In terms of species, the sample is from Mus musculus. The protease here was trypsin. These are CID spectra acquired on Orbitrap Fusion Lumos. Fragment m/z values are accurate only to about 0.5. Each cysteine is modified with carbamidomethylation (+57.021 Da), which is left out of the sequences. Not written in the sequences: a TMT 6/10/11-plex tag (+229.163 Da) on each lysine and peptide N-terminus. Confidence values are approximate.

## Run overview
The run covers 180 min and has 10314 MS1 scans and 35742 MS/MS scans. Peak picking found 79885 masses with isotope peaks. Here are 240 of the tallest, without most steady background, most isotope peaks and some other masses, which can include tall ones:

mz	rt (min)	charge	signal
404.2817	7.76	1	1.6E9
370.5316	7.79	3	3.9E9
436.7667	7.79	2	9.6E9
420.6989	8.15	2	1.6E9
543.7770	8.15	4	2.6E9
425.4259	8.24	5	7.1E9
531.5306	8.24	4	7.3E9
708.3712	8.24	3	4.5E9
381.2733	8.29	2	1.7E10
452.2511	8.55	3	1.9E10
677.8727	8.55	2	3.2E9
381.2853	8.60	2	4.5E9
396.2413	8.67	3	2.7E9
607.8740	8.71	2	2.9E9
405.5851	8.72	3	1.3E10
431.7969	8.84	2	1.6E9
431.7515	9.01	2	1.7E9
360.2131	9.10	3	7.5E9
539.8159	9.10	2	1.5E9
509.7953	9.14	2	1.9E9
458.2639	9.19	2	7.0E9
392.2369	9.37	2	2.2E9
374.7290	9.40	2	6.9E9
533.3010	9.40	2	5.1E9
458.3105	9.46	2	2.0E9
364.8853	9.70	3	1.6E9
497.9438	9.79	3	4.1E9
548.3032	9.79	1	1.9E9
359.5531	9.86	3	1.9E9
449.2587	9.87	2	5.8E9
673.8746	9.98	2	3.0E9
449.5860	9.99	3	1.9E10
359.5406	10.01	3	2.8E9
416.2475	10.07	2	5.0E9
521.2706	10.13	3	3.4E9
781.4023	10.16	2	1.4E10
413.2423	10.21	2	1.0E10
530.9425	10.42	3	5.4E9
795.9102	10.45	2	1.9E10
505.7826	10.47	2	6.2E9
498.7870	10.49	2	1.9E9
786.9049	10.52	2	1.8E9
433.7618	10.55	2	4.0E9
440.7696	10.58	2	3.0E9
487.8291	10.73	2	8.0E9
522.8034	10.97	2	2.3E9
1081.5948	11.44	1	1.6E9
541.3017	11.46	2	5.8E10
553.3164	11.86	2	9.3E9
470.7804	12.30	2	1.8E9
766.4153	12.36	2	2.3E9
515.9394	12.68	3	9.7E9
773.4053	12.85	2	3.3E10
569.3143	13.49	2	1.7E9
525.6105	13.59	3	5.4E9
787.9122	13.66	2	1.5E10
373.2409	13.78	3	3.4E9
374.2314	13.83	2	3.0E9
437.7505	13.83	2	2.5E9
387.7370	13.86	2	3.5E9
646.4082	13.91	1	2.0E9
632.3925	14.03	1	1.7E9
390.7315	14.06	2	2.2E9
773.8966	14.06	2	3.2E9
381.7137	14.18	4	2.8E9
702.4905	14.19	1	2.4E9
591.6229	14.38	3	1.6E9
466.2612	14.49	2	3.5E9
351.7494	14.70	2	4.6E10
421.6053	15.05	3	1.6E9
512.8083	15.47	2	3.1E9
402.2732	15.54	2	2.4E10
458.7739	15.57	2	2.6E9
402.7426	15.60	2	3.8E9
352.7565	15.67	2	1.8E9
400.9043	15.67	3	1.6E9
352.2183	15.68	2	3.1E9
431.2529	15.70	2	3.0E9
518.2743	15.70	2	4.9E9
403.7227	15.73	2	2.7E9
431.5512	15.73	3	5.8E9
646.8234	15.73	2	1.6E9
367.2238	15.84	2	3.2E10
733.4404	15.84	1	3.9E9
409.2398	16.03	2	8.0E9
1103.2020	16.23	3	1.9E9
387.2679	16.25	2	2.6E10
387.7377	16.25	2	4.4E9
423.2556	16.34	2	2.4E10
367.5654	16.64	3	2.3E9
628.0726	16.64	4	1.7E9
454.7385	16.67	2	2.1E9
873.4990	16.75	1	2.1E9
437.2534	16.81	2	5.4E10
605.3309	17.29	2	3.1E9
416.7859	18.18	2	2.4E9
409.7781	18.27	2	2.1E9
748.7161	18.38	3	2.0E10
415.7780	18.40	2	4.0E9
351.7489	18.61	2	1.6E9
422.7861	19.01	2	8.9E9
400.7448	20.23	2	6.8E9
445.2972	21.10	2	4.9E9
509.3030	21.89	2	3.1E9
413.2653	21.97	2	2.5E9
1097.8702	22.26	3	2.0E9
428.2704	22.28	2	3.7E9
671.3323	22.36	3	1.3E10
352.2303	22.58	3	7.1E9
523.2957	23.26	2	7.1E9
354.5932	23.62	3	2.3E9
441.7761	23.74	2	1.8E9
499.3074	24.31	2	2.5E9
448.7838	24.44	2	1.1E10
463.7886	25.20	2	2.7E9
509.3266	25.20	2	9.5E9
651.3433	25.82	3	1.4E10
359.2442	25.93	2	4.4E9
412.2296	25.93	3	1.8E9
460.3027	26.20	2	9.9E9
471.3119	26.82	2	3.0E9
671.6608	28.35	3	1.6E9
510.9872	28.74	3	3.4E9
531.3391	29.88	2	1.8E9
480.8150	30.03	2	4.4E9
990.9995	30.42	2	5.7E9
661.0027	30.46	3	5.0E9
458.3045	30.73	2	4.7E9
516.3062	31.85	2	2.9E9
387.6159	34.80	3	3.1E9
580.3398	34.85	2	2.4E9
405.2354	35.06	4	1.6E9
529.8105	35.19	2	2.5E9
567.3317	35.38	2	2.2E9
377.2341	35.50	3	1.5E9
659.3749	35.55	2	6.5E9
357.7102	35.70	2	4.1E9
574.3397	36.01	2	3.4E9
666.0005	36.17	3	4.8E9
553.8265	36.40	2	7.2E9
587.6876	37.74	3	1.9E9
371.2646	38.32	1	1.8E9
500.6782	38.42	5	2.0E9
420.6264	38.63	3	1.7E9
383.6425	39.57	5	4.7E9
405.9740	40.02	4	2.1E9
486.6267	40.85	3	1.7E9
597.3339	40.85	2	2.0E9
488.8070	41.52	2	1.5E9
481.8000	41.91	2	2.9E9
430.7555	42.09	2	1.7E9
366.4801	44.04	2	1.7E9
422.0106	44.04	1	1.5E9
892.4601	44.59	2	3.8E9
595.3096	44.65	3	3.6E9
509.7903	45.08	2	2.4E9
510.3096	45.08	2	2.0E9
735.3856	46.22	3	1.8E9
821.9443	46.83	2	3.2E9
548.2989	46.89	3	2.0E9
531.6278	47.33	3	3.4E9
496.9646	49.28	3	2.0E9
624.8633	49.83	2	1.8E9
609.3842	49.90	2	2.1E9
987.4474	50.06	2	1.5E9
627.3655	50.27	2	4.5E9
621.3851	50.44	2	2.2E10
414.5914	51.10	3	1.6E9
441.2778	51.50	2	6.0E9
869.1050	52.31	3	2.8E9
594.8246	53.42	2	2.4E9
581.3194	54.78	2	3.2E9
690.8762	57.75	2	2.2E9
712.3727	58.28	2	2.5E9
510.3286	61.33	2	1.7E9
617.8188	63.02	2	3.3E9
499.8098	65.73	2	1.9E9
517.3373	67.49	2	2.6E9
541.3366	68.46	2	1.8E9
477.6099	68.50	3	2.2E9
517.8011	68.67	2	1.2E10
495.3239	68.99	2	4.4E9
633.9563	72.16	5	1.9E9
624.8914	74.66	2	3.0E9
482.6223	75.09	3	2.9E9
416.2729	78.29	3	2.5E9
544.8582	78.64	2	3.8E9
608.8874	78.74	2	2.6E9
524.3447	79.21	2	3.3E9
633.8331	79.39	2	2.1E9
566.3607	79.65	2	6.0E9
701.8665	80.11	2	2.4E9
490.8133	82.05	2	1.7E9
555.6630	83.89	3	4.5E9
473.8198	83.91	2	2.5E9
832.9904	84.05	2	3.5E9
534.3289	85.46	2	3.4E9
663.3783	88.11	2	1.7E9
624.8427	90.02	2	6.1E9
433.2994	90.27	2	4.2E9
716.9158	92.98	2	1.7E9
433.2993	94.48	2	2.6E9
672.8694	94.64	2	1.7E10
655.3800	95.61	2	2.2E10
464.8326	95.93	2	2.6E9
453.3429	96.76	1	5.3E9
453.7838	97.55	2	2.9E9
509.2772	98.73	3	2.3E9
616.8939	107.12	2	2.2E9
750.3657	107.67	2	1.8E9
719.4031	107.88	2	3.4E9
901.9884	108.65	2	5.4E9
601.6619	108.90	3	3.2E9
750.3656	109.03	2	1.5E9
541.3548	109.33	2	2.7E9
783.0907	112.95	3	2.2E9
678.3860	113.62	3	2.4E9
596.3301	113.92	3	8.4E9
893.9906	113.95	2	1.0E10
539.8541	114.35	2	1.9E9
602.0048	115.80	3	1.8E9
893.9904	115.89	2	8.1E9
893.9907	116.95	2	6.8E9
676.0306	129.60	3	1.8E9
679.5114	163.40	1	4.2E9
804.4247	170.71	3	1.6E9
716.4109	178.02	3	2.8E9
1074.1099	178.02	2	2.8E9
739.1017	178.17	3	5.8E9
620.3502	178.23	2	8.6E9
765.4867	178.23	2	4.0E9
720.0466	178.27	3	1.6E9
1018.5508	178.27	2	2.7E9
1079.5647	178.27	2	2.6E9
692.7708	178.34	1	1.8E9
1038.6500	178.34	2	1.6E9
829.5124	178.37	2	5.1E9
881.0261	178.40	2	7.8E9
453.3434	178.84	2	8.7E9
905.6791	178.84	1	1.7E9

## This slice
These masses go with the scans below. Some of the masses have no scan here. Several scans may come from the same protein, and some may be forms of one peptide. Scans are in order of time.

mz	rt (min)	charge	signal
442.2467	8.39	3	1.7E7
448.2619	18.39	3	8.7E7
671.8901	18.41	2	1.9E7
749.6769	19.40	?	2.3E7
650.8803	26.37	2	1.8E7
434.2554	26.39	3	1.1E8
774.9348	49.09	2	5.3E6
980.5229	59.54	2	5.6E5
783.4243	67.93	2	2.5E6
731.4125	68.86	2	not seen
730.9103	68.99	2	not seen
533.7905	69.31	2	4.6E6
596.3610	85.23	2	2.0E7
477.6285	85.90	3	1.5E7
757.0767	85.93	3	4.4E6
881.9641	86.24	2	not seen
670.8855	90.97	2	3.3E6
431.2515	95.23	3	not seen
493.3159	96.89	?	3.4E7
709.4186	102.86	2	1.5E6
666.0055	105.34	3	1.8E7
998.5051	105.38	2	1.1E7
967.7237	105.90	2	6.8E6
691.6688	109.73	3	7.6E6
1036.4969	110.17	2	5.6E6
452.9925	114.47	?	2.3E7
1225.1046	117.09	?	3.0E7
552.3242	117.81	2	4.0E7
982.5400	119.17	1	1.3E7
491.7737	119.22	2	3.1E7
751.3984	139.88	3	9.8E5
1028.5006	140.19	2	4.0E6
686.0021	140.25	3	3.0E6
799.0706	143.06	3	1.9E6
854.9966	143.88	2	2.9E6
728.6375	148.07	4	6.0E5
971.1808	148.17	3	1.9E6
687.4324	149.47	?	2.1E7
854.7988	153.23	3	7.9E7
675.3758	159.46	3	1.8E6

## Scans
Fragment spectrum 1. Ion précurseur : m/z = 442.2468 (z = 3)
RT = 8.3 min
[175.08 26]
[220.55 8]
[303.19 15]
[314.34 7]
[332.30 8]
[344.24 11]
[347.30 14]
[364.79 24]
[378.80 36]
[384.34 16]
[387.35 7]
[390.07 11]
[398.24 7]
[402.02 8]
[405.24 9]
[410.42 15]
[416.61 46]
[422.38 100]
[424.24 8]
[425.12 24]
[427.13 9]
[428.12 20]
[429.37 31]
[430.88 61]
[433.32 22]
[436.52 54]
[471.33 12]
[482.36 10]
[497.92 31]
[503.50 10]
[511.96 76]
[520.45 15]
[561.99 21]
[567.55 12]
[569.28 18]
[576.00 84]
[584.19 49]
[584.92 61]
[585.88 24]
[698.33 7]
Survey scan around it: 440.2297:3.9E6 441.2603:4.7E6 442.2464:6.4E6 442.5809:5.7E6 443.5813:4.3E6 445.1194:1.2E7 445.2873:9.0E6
Peptide call: RLQEEHQR - firm, 98%
Assigned peaks:
mz,ion
175.08,y1
303.19,y2
314.34,b3++
378.80,b4++
384.34,b7+++
422.38,y3-H2O
436.52,parent-H2O+++
471.33,a2
482.36,b2-NH3
511.96,b6++
569.28,y4
576.00,b7++
698.33,y5

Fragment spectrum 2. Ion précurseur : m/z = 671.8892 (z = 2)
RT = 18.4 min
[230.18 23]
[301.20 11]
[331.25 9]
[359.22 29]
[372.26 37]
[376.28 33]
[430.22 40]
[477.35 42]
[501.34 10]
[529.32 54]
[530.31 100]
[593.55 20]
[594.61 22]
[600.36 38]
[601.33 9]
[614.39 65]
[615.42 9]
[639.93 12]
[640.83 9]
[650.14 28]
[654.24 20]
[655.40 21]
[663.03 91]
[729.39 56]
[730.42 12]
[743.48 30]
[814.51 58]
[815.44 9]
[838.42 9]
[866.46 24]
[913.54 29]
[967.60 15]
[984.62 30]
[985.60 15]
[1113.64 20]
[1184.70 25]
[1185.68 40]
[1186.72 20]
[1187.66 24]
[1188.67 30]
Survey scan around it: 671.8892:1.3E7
Peptide call: EAVAEHTK - firm, 99%
Assigned peaks:
mz,ion
331.25,a1
359.22,b1
372.26,y4++
376.28,y1
430.22,b2
477.35,y2
501.34,a3
529.32,b3
600.36,b4
601.33,b4 isotope
614.39,y3
615.42,y3 isotope
663.03,parent-H2O++
729.39,b5
730.42,b5 isotope
743.48,y4
814.51,y5
815.44,y5 isotope
866.46,b6
913.54,y6
967.60,b7
984.62,y7
985.60,y7 isotope

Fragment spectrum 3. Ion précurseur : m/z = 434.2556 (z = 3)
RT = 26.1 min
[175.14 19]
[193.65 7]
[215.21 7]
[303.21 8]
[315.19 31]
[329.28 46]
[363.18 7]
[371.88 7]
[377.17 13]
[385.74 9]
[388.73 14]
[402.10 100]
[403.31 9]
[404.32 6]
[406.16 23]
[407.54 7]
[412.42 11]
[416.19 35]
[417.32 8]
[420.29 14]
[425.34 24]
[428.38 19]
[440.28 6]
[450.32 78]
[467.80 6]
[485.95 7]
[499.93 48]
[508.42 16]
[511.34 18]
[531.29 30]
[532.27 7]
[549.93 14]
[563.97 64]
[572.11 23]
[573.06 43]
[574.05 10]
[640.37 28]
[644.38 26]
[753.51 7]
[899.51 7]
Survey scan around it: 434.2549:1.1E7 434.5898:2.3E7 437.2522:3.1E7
Peptide call: RAAELEVQR - firm, 99%
Assigned peaks:
mz,ion
175.14,y1
193.65,b1++
303.21,y2
329.28,b4++
377.17,b5-H2O++ or b5-NH3++
385.74,b5++
402.10,y3
428.38,parent-H2O+++
440.28,b2-NH3
450.32,b6++
499.93,b7++
511.34,b3-NH3
531.29,y4
532.27,y4 isotope
563.97,b8++
640.37,b4-NH3
644.38,y5
753.51,b5-NH3
899.51,b6

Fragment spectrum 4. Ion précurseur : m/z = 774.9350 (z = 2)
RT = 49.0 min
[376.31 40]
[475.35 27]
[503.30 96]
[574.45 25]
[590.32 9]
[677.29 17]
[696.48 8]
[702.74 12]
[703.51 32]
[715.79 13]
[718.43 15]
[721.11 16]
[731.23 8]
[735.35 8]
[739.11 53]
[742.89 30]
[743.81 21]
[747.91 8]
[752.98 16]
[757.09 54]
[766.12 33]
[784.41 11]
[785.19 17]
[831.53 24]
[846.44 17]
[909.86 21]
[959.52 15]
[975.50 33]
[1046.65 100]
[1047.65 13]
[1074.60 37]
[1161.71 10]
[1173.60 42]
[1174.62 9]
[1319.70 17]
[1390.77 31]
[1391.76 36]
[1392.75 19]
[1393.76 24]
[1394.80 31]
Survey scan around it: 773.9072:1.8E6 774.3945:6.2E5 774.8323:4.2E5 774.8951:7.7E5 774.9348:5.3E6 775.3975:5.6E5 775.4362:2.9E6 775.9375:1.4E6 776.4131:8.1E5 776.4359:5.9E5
Peptide call: GTDSGAQEVVK - firm, 99%
Assigned peaks:
mz,ion
376.31,y1
475.35,y2 or a3
503.30,b3
574.45,y3
590.32,b4
703.51,y4
718.43,b6
766.12,parent-H2O++
831.53,y5
846.44,b7
959.52,y7
975.50,b8
1046.65,y8
1047.65,y8 isotope
1074.60,b9
1161.71,y9
1173.60,b10
1174.62,b10 isotope

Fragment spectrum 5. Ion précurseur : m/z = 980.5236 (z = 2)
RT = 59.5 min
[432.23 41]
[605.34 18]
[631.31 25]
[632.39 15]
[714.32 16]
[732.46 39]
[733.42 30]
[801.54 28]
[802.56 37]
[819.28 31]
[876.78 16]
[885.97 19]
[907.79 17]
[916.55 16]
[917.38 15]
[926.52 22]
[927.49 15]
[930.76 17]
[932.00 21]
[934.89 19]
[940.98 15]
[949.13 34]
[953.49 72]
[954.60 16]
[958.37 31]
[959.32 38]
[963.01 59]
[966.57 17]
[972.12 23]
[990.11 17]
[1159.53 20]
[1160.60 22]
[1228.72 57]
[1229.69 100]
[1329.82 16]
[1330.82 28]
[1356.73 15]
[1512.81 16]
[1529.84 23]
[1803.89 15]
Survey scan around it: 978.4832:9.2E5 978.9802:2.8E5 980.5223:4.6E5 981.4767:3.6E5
Peptide call: SDQATPESNPVTQK - good, 90%
Assigned peaks:
mz,ion
432.23,b2
605.34,y3
631.31,b4
714.32,b5-H2O
732.46,b5
801.54,y5
958.37,b7
1159.53,b9
1228.72,y9
1329.82,y10

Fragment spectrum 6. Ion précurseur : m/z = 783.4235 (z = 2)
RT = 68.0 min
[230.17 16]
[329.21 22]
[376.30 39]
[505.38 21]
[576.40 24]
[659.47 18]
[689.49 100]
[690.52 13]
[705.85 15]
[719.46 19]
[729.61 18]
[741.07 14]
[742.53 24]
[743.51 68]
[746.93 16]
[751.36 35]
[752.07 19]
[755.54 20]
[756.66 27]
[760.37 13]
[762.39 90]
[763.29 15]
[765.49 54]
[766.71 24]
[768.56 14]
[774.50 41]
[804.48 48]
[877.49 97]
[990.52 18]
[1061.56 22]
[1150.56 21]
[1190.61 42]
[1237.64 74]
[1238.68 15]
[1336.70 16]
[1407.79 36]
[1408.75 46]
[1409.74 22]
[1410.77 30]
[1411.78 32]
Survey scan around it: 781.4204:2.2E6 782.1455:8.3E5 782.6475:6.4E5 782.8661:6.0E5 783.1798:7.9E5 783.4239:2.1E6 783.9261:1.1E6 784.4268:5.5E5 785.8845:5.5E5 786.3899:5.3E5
Peptide call: VSGSSDDLAEK - firm, 99%
Assigned peaks:
mz,ion
329.21,b1
376.30,y1
505.38,y2
576.40,y3
689.49,y4
690.52,y4 isotope
762.39,b6
763.29,b6 isotope
774.50,parent-H2O++
804.48,y5
877.49,b7
990.52,b8
1061.56,b9
1150.56,y9
1190.61,b10
1237.64,y10
1238.68,y10 isotope

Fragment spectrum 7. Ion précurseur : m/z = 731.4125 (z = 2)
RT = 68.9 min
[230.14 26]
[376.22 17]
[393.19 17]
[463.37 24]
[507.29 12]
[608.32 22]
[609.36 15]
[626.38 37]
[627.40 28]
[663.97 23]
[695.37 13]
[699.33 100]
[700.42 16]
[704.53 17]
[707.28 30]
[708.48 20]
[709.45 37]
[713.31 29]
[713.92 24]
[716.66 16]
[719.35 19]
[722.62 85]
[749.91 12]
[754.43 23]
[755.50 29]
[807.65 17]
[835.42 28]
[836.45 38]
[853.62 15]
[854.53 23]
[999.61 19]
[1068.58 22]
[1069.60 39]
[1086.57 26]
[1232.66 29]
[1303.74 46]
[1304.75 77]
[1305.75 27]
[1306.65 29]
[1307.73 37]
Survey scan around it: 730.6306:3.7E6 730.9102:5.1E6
Peptide call: YNTVQYSK as its M+1 isotope - good, 90% or YNTVQ(+0.98)YSK - speculative, 5%
Assigned peaks (first sequence):
mz,ion
376.22,y1
393.19,b1
463.37,y2
507.29,b2
608.32,b3
626.38,y3
707.28,b4
754.43,y4
835.42,b5
836.45,y5-NH3
853.62,y5
1068.58,y7

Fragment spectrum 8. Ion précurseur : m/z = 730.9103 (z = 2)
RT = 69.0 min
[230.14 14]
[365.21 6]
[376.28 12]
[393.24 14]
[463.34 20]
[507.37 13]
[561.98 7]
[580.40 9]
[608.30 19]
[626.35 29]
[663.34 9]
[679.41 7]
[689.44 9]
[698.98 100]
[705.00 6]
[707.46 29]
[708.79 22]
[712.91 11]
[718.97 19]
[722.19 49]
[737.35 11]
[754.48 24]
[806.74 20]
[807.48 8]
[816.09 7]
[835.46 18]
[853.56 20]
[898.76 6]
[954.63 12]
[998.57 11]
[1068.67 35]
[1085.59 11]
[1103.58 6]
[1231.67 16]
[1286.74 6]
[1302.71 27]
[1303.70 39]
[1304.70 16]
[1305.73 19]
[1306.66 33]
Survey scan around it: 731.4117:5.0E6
Peptide call: YNTVQYSK - firm, 99%
Assigned peaks:
mz,ion
365.21,a1
376.28,y1
393.24,b1
463.34,y2
507.37,b2
580.40,a3
608.30,b3
626.35,y3
679.41,a4
689.44,b4-H2O
707.46,b4
722.19,parent-H2O++
737.35,y4-NH3
754.48,y4
807.48,a5
835.46,b5
853.56,y5
954.63,y6
998.57,b6
1068.67,y7
1085.59,b7

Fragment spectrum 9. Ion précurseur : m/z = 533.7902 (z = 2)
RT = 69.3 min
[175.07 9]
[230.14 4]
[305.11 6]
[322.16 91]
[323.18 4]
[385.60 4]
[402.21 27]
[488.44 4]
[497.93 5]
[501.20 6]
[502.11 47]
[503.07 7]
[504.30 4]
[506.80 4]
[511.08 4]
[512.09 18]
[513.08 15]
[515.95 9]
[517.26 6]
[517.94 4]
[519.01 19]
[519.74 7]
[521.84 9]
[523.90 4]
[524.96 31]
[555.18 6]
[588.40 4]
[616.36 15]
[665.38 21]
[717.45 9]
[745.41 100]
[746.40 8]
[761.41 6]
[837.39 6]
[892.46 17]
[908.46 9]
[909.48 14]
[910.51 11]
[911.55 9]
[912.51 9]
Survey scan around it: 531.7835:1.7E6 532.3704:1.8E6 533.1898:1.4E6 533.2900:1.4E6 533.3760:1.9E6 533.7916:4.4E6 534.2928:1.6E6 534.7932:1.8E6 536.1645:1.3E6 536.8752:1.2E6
Peptide call: GDTIEFR - firm, 98%
Assigned peaks:
mz,ion
175.07,y1
305.11,y2-NH3
322.16,y2
402.21,b2
524.96,parent-H2O++
588.40,a4
616.36,b4
665.38,y5
745.41,b5
746.40,b5 isotope
892.46,b6

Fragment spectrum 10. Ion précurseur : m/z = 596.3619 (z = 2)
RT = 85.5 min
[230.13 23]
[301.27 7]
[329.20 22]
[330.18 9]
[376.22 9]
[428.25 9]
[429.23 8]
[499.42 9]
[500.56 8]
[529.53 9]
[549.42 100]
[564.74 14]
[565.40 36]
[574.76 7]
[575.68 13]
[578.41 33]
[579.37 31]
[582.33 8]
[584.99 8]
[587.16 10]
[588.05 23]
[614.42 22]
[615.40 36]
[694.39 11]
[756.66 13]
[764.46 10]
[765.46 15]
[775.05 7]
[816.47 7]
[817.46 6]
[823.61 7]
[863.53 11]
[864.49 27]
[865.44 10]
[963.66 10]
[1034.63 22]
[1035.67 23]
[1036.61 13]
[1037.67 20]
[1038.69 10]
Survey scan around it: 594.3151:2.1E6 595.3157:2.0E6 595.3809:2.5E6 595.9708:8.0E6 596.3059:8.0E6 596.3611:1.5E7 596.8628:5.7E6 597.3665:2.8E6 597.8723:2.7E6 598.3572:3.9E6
Peptide call: VVADAMK - firm, 98%
Assigned peaks:
mz,ion
301.27,a1
329.20,b1
376.22,y1
428.25,b2
499.42,b3
578.41,y3
614.42,b4
764.46,y5
816.47,b6
863.53,y6

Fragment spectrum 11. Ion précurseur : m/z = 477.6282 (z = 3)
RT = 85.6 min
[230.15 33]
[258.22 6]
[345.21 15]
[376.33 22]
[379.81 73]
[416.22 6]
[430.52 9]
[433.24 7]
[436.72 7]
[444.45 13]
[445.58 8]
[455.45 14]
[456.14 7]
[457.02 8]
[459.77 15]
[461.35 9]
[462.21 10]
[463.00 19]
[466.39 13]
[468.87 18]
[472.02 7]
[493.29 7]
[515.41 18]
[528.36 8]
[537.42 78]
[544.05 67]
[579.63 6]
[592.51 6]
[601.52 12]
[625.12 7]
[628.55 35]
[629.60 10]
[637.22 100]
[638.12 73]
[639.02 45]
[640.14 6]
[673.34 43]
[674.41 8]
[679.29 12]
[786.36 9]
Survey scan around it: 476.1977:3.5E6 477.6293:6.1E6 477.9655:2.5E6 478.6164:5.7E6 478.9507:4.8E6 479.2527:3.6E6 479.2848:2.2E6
Peptide call: DAQELLRK - firm, 99%
Assigned peaks:
mz,ion
345.21,b1
376.33,y1
379.81,y4++
416.22,b2
444.45,y5++
515.41,y2-NH3
528.36,b7++
544.05,y7++
673.34,b4
674.41,b4 isotope
786.36,b5

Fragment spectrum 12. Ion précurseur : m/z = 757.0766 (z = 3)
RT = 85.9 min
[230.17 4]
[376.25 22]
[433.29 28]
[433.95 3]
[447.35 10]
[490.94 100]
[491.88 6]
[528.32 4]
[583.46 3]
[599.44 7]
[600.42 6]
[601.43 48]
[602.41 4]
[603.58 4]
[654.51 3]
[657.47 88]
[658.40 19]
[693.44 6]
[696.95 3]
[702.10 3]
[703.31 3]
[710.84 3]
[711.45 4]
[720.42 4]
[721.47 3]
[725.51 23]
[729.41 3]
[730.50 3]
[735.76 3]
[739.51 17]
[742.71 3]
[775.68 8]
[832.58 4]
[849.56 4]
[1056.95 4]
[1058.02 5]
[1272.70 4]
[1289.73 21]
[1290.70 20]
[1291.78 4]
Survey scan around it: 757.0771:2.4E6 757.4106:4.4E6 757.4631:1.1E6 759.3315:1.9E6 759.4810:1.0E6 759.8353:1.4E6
Peptide call: YKDDPETLENTEK - firm, 99%
Assigned peaks:
mz,ion
376.25,y1
433.29,b3++
490.94,b4++
654.51,b7++
702.10,b8-H2O++
710.84,b8++
720.42,y4
775.68,b9++
849.56,y5
1272.70,y9-NH3
1289.73,y9
1290.70,y9 isotope

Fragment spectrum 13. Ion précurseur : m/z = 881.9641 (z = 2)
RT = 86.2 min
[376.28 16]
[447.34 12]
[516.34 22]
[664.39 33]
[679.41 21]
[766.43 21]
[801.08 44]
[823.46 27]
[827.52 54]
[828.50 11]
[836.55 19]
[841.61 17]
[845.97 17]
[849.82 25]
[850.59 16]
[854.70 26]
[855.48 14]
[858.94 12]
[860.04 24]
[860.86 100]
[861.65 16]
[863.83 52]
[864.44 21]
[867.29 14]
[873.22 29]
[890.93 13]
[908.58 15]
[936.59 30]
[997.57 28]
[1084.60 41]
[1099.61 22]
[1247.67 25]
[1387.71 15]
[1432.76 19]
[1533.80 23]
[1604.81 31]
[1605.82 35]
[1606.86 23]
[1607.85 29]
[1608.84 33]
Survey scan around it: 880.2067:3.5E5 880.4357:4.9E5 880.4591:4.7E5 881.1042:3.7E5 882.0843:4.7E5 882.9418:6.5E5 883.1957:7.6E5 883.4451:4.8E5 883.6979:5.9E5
Peptide call: TGQYSGIYGCAK - firm, 99%
Assigned peaks:
mz,ion
376.28,y1
447.34,y2
516.34,b3
664.39,y4
679.41,b4
766.43,b5
823.46,b6
827.52,y5
828.50,y5 isotope
873.22,parent-H2O++
908.58,a7
936.59,b7
997.57,y7
1084.60,y8
1099.61,b8
1247.67,y9
1387.71,b11
1432.76,y11

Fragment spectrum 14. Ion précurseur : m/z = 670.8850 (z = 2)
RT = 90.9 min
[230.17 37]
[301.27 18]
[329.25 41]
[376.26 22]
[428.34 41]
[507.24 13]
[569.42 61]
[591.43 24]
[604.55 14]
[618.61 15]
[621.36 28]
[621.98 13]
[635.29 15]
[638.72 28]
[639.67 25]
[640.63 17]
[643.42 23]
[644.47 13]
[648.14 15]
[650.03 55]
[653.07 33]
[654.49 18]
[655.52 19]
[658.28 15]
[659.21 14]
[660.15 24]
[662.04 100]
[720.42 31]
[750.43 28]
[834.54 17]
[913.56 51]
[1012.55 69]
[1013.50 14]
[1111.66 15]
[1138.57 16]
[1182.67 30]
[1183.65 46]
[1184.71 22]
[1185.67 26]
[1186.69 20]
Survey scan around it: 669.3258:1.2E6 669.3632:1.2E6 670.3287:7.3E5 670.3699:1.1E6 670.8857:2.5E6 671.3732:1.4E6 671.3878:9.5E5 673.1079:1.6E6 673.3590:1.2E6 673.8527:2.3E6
Peptide call: VVYENMK - firm, 99%
Assigned peaks:
mz,ion
301.27,a1
329.25,b1
376.26,y1
428.34,b2
507.24,y2
591.43,b3
621.36,y3
662.04,parent-H2O++
720.42,b4
750.43,y4
834.54,b5
913.56,y5
1012.55,y6
1013.50,y6 isotope

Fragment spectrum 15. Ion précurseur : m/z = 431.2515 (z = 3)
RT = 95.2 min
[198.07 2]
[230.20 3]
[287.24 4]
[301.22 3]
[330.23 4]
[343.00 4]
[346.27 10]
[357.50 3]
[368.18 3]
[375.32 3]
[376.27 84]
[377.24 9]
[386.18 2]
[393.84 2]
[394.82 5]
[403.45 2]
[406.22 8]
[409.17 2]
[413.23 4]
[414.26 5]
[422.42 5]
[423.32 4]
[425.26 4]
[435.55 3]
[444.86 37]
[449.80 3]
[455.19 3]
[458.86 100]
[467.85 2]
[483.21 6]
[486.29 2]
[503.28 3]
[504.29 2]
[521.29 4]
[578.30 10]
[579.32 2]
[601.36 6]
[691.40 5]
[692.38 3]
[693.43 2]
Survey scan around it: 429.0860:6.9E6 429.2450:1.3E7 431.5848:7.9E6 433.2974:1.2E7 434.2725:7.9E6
Peptide call: QNEIMAK - speculative, 35% or something else - fair, 65%
Assigned peaks:
mz,ion
330.23,a1
346.27,y4++
376.27,y1
377.24,y1 isotope
458.86,b6++
467.85,y6++
578.30,y3
579.32,y3 isotope
601.36,b3
691.40,y4
692.38,y4 isotope

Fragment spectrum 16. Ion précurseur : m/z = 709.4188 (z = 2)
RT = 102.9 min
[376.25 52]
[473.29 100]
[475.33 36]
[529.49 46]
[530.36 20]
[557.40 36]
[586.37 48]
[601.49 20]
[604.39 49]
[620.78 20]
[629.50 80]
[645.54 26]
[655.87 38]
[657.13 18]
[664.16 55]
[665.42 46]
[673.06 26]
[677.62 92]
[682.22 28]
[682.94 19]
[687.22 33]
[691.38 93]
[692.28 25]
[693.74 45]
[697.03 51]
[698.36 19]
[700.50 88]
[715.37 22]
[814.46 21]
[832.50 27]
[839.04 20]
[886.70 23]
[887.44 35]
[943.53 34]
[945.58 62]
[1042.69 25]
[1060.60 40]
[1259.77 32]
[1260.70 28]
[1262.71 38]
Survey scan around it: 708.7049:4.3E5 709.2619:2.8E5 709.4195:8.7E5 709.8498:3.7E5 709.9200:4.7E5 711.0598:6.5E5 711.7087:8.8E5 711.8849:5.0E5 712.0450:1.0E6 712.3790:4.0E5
Peptide call: QDLEVEVK - firm, 99%
Assigned peaks:
mz,ion
376.25,y1
473.29,b2
475.33,y2
586.37,b3
604.39,y3
698.36,b4-NH3
700.50,parent-H2O++
715.37,b4
814.46,b5
832.50,y5
943.53,b6
945.58,y6
1042.69,b7 or y7-H2O
1060.60,y7

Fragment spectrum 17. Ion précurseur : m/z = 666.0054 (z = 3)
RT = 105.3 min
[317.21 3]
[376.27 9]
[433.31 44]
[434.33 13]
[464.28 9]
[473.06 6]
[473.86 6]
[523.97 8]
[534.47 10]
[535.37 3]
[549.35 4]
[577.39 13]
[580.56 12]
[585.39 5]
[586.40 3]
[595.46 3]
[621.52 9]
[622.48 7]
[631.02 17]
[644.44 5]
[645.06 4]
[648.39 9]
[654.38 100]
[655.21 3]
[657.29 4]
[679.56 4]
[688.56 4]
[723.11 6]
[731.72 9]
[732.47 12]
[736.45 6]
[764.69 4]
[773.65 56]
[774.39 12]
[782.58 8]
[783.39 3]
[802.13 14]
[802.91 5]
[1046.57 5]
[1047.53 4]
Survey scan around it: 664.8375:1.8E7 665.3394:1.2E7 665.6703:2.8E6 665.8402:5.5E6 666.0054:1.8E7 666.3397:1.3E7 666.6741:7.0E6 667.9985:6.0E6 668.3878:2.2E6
Peptide call: NNGESWELTDSTGK - firm, 99%
Assigned peaks:
mz,ion
376.27,y1
433.31,y2
434.33,y2 isotope
523.97,b7++
534.47,y3
535.37,y3 isotope
580.56,b8++
621.52,y4
631.02,b9++
644.44,b4
679.56,b10-H2O++
688.56,b10++
723.11,b11-H2O++
731.72,b11++ or b5
736.45,y5
773.65,b12-H2O++
782.58,b12++
802.13,b13-H2O++
1046.57,b7
1047.53,b7 isotope

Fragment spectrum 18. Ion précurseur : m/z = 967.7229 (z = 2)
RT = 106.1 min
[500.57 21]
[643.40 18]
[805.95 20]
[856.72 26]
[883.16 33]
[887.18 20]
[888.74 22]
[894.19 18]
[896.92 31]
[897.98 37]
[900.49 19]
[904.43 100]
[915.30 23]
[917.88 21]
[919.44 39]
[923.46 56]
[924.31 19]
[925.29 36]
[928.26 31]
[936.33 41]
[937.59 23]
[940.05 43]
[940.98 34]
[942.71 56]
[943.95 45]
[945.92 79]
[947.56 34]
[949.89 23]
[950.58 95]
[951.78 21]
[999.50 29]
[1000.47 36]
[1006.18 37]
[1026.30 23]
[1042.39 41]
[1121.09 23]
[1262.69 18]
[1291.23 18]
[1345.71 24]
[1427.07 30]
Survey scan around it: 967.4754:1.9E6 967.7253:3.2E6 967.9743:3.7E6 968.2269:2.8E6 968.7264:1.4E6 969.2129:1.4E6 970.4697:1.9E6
Peptide call: no confident match

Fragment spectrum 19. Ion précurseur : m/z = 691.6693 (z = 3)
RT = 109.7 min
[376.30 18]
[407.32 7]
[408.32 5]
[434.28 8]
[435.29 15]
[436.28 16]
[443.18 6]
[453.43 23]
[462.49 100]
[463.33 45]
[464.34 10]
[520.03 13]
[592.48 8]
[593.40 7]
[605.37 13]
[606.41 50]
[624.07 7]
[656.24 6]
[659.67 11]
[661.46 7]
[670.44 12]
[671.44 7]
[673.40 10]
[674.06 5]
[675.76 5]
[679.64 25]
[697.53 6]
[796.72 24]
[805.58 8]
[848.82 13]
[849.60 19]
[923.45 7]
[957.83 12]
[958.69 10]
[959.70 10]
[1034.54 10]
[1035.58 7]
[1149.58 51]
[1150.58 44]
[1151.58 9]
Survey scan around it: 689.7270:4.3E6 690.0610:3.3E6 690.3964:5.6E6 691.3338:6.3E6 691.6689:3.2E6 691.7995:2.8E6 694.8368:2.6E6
Peptide call: IEFDNDADPM(+15.99)SESK as its M+1 isotope - fair, 80% or IEFDNDADP(+15.99)MSESK as its M+1 isotope - speculative, 15%
Assigned peaks (first sequence):
mz,ion
376.30,y1
462.49,y6++
463.33,y2
464.34,y2 isotope
520.03,y7++
592.48,y3
624.07,b9++
697.53,b10++
805.58,b12++
848.82,b13++
923.45,y6
1034.54,b7
1035.58,b7 isotope
1149.58,b8
1150.58,b8 isotope

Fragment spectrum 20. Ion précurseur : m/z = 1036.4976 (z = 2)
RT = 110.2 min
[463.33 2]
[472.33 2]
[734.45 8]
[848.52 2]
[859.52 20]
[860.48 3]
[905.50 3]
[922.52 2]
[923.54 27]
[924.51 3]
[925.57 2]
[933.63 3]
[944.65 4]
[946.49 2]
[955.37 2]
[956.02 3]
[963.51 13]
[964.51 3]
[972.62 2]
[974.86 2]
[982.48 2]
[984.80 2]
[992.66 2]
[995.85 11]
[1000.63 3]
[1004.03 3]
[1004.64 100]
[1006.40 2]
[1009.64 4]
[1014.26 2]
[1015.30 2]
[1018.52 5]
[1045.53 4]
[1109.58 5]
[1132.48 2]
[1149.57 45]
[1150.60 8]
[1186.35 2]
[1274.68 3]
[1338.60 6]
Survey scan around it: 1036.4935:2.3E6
Peptide call: IEFDNDADPM(+15.99)SESK - good, 90%
Assigned peaks:
mz,ion
463.33,y2
472.33,b2
734.45,b4
848.52,b5
905.50,y6-H2O
923.54,y6
924.51,y6 isotope
946.49,b6-NH3
963.51,b6
964.51,b6 isotope
1109.58,y8
1149.57,b8
1150.60,b8 isotope
1338.60,y10

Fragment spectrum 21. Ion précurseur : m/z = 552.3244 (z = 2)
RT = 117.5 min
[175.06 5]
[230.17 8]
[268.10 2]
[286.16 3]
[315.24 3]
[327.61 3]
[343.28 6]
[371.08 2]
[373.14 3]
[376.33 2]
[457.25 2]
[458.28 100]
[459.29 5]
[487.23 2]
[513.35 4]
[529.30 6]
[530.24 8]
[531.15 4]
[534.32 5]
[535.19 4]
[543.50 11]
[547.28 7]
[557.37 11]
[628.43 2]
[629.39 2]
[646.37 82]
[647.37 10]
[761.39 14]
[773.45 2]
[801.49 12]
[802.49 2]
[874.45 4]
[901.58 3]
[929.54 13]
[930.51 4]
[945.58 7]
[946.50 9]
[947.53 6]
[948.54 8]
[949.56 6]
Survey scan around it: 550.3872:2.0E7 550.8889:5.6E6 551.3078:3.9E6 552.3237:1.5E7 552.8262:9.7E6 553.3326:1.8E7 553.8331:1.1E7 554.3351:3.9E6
Peptide call: LDVPFQR - good, 85% or something else - speculative, 15%
Assigned peaks:
mz,ion
175.06,y1
286.16,y2-NH3
315.24,a1
343.28,b1
458.28,b2
459.29,b2 isotope
530.24,y4-NH3
531.15,y4-NH3 isotope
543.50,parent-H2O++
547.28,y4
557.37,b3
628.43,y5-H2O
629.39,y5-NH3
646.37,y5
647.37,y5 isotope
761.39,y6
773.45,a5
801.49,b5
802.49,b5 isotope
901.58,a6
929.54,b6
930.51,b6 isotope

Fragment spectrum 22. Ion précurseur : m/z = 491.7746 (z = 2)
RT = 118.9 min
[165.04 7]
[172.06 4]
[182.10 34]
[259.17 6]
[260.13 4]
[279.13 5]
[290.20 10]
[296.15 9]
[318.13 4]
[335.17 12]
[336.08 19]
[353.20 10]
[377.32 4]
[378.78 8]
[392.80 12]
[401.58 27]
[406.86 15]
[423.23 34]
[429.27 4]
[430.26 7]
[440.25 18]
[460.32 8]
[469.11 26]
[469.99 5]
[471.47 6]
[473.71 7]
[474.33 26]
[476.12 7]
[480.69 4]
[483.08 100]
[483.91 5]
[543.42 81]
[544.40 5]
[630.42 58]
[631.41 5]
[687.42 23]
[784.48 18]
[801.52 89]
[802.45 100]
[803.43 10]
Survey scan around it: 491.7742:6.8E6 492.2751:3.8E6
Peptide call: LSISGNY - firm, 99%
Assigned peaks:
mz,ion
165.04,y1-NH3
182.10,y1
279.13,y2-NH3
296.15,y2
335.17,y3-H2O
336.08,y3-NH3
353.20,y3
423.23,y4-NH3
430.26,b2
440.25,y4
483.08,parent-H2O++
543.42,b3
544.40,b3 isotope
630.42,b4
631.41,b4 isotope
687.42,b5
784.48,b6-NH3
801.52,b6

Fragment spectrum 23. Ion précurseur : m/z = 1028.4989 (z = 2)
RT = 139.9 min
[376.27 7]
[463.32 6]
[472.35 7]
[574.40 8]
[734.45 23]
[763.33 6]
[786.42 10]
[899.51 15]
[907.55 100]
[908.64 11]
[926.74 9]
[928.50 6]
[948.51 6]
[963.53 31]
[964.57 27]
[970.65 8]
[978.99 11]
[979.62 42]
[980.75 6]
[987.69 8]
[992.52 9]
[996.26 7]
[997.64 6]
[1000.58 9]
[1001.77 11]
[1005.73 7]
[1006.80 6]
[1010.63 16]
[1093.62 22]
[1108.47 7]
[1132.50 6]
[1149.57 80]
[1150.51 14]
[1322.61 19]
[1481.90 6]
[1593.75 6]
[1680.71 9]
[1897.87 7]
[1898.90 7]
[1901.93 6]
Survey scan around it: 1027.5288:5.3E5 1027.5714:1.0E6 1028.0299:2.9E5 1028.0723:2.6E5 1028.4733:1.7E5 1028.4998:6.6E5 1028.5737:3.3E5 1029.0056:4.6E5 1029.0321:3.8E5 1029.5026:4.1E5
Compared with scan 20, this peptide measures about 16.00 Da lighter. Recurring here: that scan's b2, b4, b6, b8 and y2. Shifted by that mass: scan 20's y6 to 907.55, y8 to 1093.62, y10 to 1322.61.
Peptide call: IEFDNDADPMSESK - good, 90%
Assigned peaks:
mz,ion
376.27,y1
463.32,y2
472.35,b2
574.40,y3-H2O
734.45,b4
907.55,y6
908.64,y6 isotope
963.53,b6
1093.62,y8
1132.50,b8-NH3
1149.57,b8
1150.51,b8 isotope
1322.61,y10
1593.75,b12
1680.71,b13

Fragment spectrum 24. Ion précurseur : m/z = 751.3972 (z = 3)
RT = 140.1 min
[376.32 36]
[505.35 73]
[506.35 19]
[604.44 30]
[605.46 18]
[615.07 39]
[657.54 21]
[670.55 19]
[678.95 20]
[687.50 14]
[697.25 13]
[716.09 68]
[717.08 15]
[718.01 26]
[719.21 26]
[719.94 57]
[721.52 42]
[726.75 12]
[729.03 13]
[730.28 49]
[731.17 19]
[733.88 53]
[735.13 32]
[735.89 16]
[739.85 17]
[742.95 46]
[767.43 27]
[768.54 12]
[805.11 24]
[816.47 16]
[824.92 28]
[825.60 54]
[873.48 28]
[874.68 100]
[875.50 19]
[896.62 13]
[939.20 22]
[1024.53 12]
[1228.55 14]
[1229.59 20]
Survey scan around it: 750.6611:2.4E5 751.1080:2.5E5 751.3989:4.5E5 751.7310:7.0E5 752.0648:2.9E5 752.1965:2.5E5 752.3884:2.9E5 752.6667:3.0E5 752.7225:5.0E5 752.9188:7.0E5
Peptide call: QLSEENANLQEYVEK - firm, 99%
Assigned peaks:
mz,ion
376.32,y1
505.35,y2
506.35,y2 isotope
604.44,y3
615.07,b9++
678.95,b10++
687.50,b4
767.43,y4
768.54,y4 isotope
816.47,b5
824.92,b12++
874.68,b13++
896.62,y5
939.20,b14++ or y14-H2O++
1024.53,y6
1228.55,b9

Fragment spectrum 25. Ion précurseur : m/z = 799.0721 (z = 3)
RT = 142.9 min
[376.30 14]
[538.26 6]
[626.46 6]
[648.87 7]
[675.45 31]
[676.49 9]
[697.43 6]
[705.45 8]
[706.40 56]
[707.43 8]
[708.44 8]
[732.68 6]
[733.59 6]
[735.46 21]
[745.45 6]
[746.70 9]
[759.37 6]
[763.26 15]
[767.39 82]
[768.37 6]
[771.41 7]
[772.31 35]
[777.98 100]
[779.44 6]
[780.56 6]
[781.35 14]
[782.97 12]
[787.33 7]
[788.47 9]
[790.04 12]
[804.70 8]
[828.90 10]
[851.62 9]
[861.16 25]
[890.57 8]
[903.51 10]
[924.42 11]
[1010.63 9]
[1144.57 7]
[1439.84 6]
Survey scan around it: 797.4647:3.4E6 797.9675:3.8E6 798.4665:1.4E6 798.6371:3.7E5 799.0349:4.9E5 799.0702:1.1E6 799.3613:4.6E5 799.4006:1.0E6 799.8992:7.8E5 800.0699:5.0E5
Peptide call: M(+15.99)ISEFTW(+3.99)PNHDLPSDK - tentative, 40% or something else - tentative, 60%
Assigned peaks:
mz,ion
376.30,y1
626.46,y9++
675.45,y4
676.49,y4 isotope
706.40,b4
707.43,b4 isotope
746.70,b10++
772.31,y11++
788.47,y5
804.70,b11++
861.16,b12++
903.51,y6
1010.63,b15++
1144.57,b7

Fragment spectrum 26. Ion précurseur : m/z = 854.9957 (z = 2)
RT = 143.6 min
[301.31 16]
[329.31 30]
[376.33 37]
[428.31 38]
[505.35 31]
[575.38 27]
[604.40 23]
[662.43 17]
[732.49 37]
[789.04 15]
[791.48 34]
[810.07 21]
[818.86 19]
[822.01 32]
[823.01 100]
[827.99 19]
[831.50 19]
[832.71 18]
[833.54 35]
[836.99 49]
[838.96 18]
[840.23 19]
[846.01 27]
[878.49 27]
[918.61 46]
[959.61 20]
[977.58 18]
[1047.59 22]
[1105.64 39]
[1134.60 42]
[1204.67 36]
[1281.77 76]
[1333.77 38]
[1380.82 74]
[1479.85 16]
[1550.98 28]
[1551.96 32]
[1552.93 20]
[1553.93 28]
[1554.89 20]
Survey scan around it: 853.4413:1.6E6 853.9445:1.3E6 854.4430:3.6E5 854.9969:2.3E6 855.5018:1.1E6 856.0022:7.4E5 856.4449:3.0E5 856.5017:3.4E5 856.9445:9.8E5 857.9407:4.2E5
Peptide call: VVFSESVQVEK - firm, 99%
Assigned peaks:
mz,ion
301.31,a1
329.31,b1
376.33,y1
428.31,b2
505.35,y2
575.38,b3
604.40,y3
662.43,b4
732.49,y4
791.48,b5
831.50,y5
846.01,parent-H2O++
878.49,b6
918.61,y6
959.61,b7-H2O
977.58,b7
1047.59,y7
1105.64,b8
1134.60,y8
1204.67,b9
1281.77,y9
1333.77,b10
1380.82,y10

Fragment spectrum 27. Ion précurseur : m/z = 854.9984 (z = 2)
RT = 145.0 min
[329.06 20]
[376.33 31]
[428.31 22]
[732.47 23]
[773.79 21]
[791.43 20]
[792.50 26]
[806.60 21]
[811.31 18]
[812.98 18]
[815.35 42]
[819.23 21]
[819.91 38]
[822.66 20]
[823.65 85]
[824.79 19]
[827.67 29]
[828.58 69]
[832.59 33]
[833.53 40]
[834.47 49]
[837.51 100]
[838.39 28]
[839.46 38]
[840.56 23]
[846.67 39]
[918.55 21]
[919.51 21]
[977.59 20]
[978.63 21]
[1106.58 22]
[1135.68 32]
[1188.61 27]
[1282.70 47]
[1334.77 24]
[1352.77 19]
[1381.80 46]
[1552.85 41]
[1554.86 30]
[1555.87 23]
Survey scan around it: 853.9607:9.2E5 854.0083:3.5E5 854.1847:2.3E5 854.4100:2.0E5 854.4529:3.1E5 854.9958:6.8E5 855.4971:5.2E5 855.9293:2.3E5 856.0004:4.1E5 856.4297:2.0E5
Same precursor as scan 26. The peaks in common include scan 26's b1, b2, b5, b7, y1, y4 and y6.
Peptide call: VVFSESVQVEK - good, 90%
Assigned peaks:
mz,ion
329.06,b1
376.33,y1
428.31,b2
732.47,y4
791.43,b5
918.55,y6
977.59,b7

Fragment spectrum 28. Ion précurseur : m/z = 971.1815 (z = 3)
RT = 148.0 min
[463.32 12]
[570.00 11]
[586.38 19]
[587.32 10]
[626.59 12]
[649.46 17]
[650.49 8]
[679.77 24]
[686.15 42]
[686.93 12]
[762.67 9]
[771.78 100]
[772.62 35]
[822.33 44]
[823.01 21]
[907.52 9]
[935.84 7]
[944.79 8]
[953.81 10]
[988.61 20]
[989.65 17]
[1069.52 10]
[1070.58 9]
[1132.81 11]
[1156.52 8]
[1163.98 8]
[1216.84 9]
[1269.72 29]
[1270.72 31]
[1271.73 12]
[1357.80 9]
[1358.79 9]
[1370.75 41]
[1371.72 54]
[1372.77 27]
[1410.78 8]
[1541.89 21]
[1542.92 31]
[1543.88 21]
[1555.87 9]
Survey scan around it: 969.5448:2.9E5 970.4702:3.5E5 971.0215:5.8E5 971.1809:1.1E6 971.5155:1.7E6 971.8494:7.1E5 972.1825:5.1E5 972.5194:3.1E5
Peptide call: EGGLPEEQSLTPSPSANPEISVSK - good, 90%
Assigned peaks:
mz,ion
463.32,y2
586.38,b4
587.32,b4 isotope
649.46,y4
650.49,y4 isotope
679.77,y11++
686.15,b11++
762.67,y5 or y13-H2O++
771.78,y13++
822.33,y14++
953.81,b17-H2O++
988.61,y7
1069.52,b8
1156.52,b9
1163.98,y20++
1269.72,b10
1357.80,y11
1358.79,y11 isotope
1370.75,b11
1541.89,y13

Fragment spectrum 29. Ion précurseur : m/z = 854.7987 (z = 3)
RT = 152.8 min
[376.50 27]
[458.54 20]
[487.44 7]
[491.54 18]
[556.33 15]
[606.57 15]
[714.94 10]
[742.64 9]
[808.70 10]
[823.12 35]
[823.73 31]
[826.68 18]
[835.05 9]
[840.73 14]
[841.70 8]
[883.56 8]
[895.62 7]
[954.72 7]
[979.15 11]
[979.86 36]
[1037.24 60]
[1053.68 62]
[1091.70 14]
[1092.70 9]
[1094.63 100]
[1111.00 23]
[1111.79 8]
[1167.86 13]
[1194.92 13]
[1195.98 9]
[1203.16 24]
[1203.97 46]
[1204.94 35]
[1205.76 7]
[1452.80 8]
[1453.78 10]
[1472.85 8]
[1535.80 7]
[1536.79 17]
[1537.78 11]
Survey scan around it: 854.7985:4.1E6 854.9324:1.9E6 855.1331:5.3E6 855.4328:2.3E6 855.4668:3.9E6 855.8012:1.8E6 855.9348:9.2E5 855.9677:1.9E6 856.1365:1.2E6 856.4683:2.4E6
Peptide call: IDGNLVIRPYTPVSSDDDK - firm, 99%
Assigned peaks:
mz,ion
376.50,y1
458.54,b2
487.44,a3
491.54,y2
556.33,b8++
606.57,y3
742.64,b5
808.70,y5
823.73,b6-H2O
841.70,b6
895.62,y6
954.72,b7
979.15,b16++
1091.70,y8
1092.70,y8 isotope
1111.00,y18++ or b8
1452.80,y11

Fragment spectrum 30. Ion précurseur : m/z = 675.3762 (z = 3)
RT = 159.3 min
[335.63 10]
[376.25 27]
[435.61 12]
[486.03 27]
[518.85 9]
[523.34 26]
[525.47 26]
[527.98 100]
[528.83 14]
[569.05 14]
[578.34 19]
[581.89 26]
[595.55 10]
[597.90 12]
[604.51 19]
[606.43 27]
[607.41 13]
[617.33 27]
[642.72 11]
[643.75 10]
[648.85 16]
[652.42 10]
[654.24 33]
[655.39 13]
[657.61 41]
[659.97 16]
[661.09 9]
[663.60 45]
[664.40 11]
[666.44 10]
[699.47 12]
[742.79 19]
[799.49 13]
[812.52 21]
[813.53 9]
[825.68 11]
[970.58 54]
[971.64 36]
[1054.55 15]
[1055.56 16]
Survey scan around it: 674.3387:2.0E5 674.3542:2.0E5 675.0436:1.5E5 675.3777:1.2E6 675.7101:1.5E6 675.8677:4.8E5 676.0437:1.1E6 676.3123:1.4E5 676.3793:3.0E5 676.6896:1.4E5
Peptide call: VIEQLGTPSAEFM(+15.99)K - firm, 99%
Assigned peaks:
mz,ion
376.25,y1
486.03,b7++
523.34,y2
525.47,b8-H2O++
527.98,y7++
604.51,b10-H2O++
652.42,y3-H2O
663.60,y10++
699.47,b4
799.49,y4
812.52,b5
813.53,b5 isotope
970.58,b7
971.64,b7 isotope
1054.55,y7

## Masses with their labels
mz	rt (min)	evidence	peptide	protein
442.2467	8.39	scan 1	RLQEEHQR	Ppl
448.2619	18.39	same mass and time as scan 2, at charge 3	EAVAEHTK	Prepl
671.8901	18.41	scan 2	EAVAEHTK	Prepl
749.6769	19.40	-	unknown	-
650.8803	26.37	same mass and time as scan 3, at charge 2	RAAELEVQR	Ppl
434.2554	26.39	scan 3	RAAELEVQR	Ppl
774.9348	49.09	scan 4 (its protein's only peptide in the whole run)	GTDSGAQEVVK	Arfgef2 (rests on one peptide)
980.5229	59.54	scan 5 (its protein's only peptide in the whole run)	SDQATPESNPVTQK	Zzef1 (rests on one peptide)
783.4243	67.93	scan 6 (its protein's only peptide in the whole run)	VSGSSDDLAEK	Ercc5 (rests on one peptide)
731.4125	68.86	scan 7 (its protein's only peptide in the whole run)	YNTVQYSK as its M+1 isotope	Dsg1a (rests on one peptide)
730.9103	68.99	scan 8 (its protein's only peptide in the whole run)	YNTVQYSK	Dsg1a (rests on one peptide)
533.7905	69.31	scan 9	GDTIEFR	Cyb5r3
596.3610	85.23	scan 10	VVADAMK	Myo1d
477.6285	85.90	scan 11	DAQELLRK	Ppl
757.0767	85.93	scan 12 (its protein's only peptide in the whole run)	YKDDPETLENTEK	Scgb1b2 (rests on one peptide)
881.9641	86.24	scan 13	TGQYSGIYGCAK	Slc25a24
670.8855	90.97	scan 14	VVYENMK	Slc25a24 (or a close relative)
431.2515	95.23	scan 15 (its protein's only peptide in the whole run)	QNEIMAK (only a guess)	Spef2, if the peptide is right (rests on one peptide)
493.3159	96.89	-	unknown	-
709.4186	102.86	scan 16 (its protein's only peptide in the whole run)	QDLEVEVK	Esyt2 (rests on one peptide)
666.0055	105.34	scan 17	NNGESWELTDSTGK	Ppl
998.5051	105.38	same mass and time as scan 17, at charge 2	NNGESWELTDSTGK	Ppl
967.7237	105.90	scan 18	unknown	-
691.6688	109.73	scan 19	IEFDNDADPM(+15.99)SESK as its M+1 isotope (site uncertain)	Itga6
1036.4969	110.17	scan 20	IEFDNDADPM(+15.99)SESK	Itga6
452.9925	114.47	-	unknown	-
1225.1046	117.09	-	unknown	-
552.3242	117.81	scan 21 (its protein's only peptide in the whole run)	LDVPFQR	Gdpd1 (rests on one peptide)
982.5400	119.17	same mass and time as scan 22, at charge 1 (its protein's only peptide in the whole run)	LSISGNY	Serpina1d (or a close relative) (rests on one peptide)
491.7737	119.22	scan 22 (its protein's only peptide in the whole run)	LSISGNY	Serpina1d (or a close relative) (rests on one peptide)
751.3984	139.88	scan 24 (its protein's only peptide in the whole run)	QLSEENANLQEYVEK	Mtus2 (rests on one peptide)
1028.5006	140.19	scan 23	IEFDNDADPMSESK	Itga6
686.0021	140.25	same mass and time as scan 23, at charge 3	IEFDNDADPMSESK	Itga6
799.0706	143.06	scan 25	M(+15.99)ISEFTW(+3.99)PNHDLPSDK (only a guess)	Myo1d, if the peptide is right
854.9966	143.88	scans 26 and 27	VVFSESVQVEK	Ppl
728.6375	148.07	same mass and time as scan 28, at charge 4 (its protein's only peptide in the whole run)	EGGLPEEQSLTPSPSANPEISVSK	Limch1 (rests on one peptide)
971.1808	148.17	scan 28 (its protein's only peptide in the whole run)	EGGLPEEQSLTPSPSANPEISVSK	Limch1 (rests on one peptide)
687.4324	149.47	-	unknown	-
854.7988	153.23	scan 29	IDGNLVIRPYTPVSSDDDK	Cyb5r3
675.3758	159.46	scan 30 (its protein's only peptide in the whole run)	VIEQLGTPSAEFM(+15.99)K	Mapk9 (rests on one peptide)

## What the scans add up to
- Scans 1, 3, 11, 17, 26 and 27: 5 peptides of Periplakin (Ppl, Q9R269). These scans cover residues 329-336, 426-439, 1070-1077, 1413-1421 and 1498-1508 of its 1755 residues.
- Scans 9 and 29: 2 peptides of NADH-cytochrome b5 reductase 3 (Cyb5r3, Q9DCN2). These scans cover residues 85-103 and 137-143 of its 301 residues.
- Scans 13 and 14: 2 peptides of Mitochondrial adenyl nucleotide antiporter SLC25A24 (Slc25a24, Q8BMD8). These scans cover residues 319-330 and 461-467 of its 475 residues. 1 of the peptides could also come from a close relative.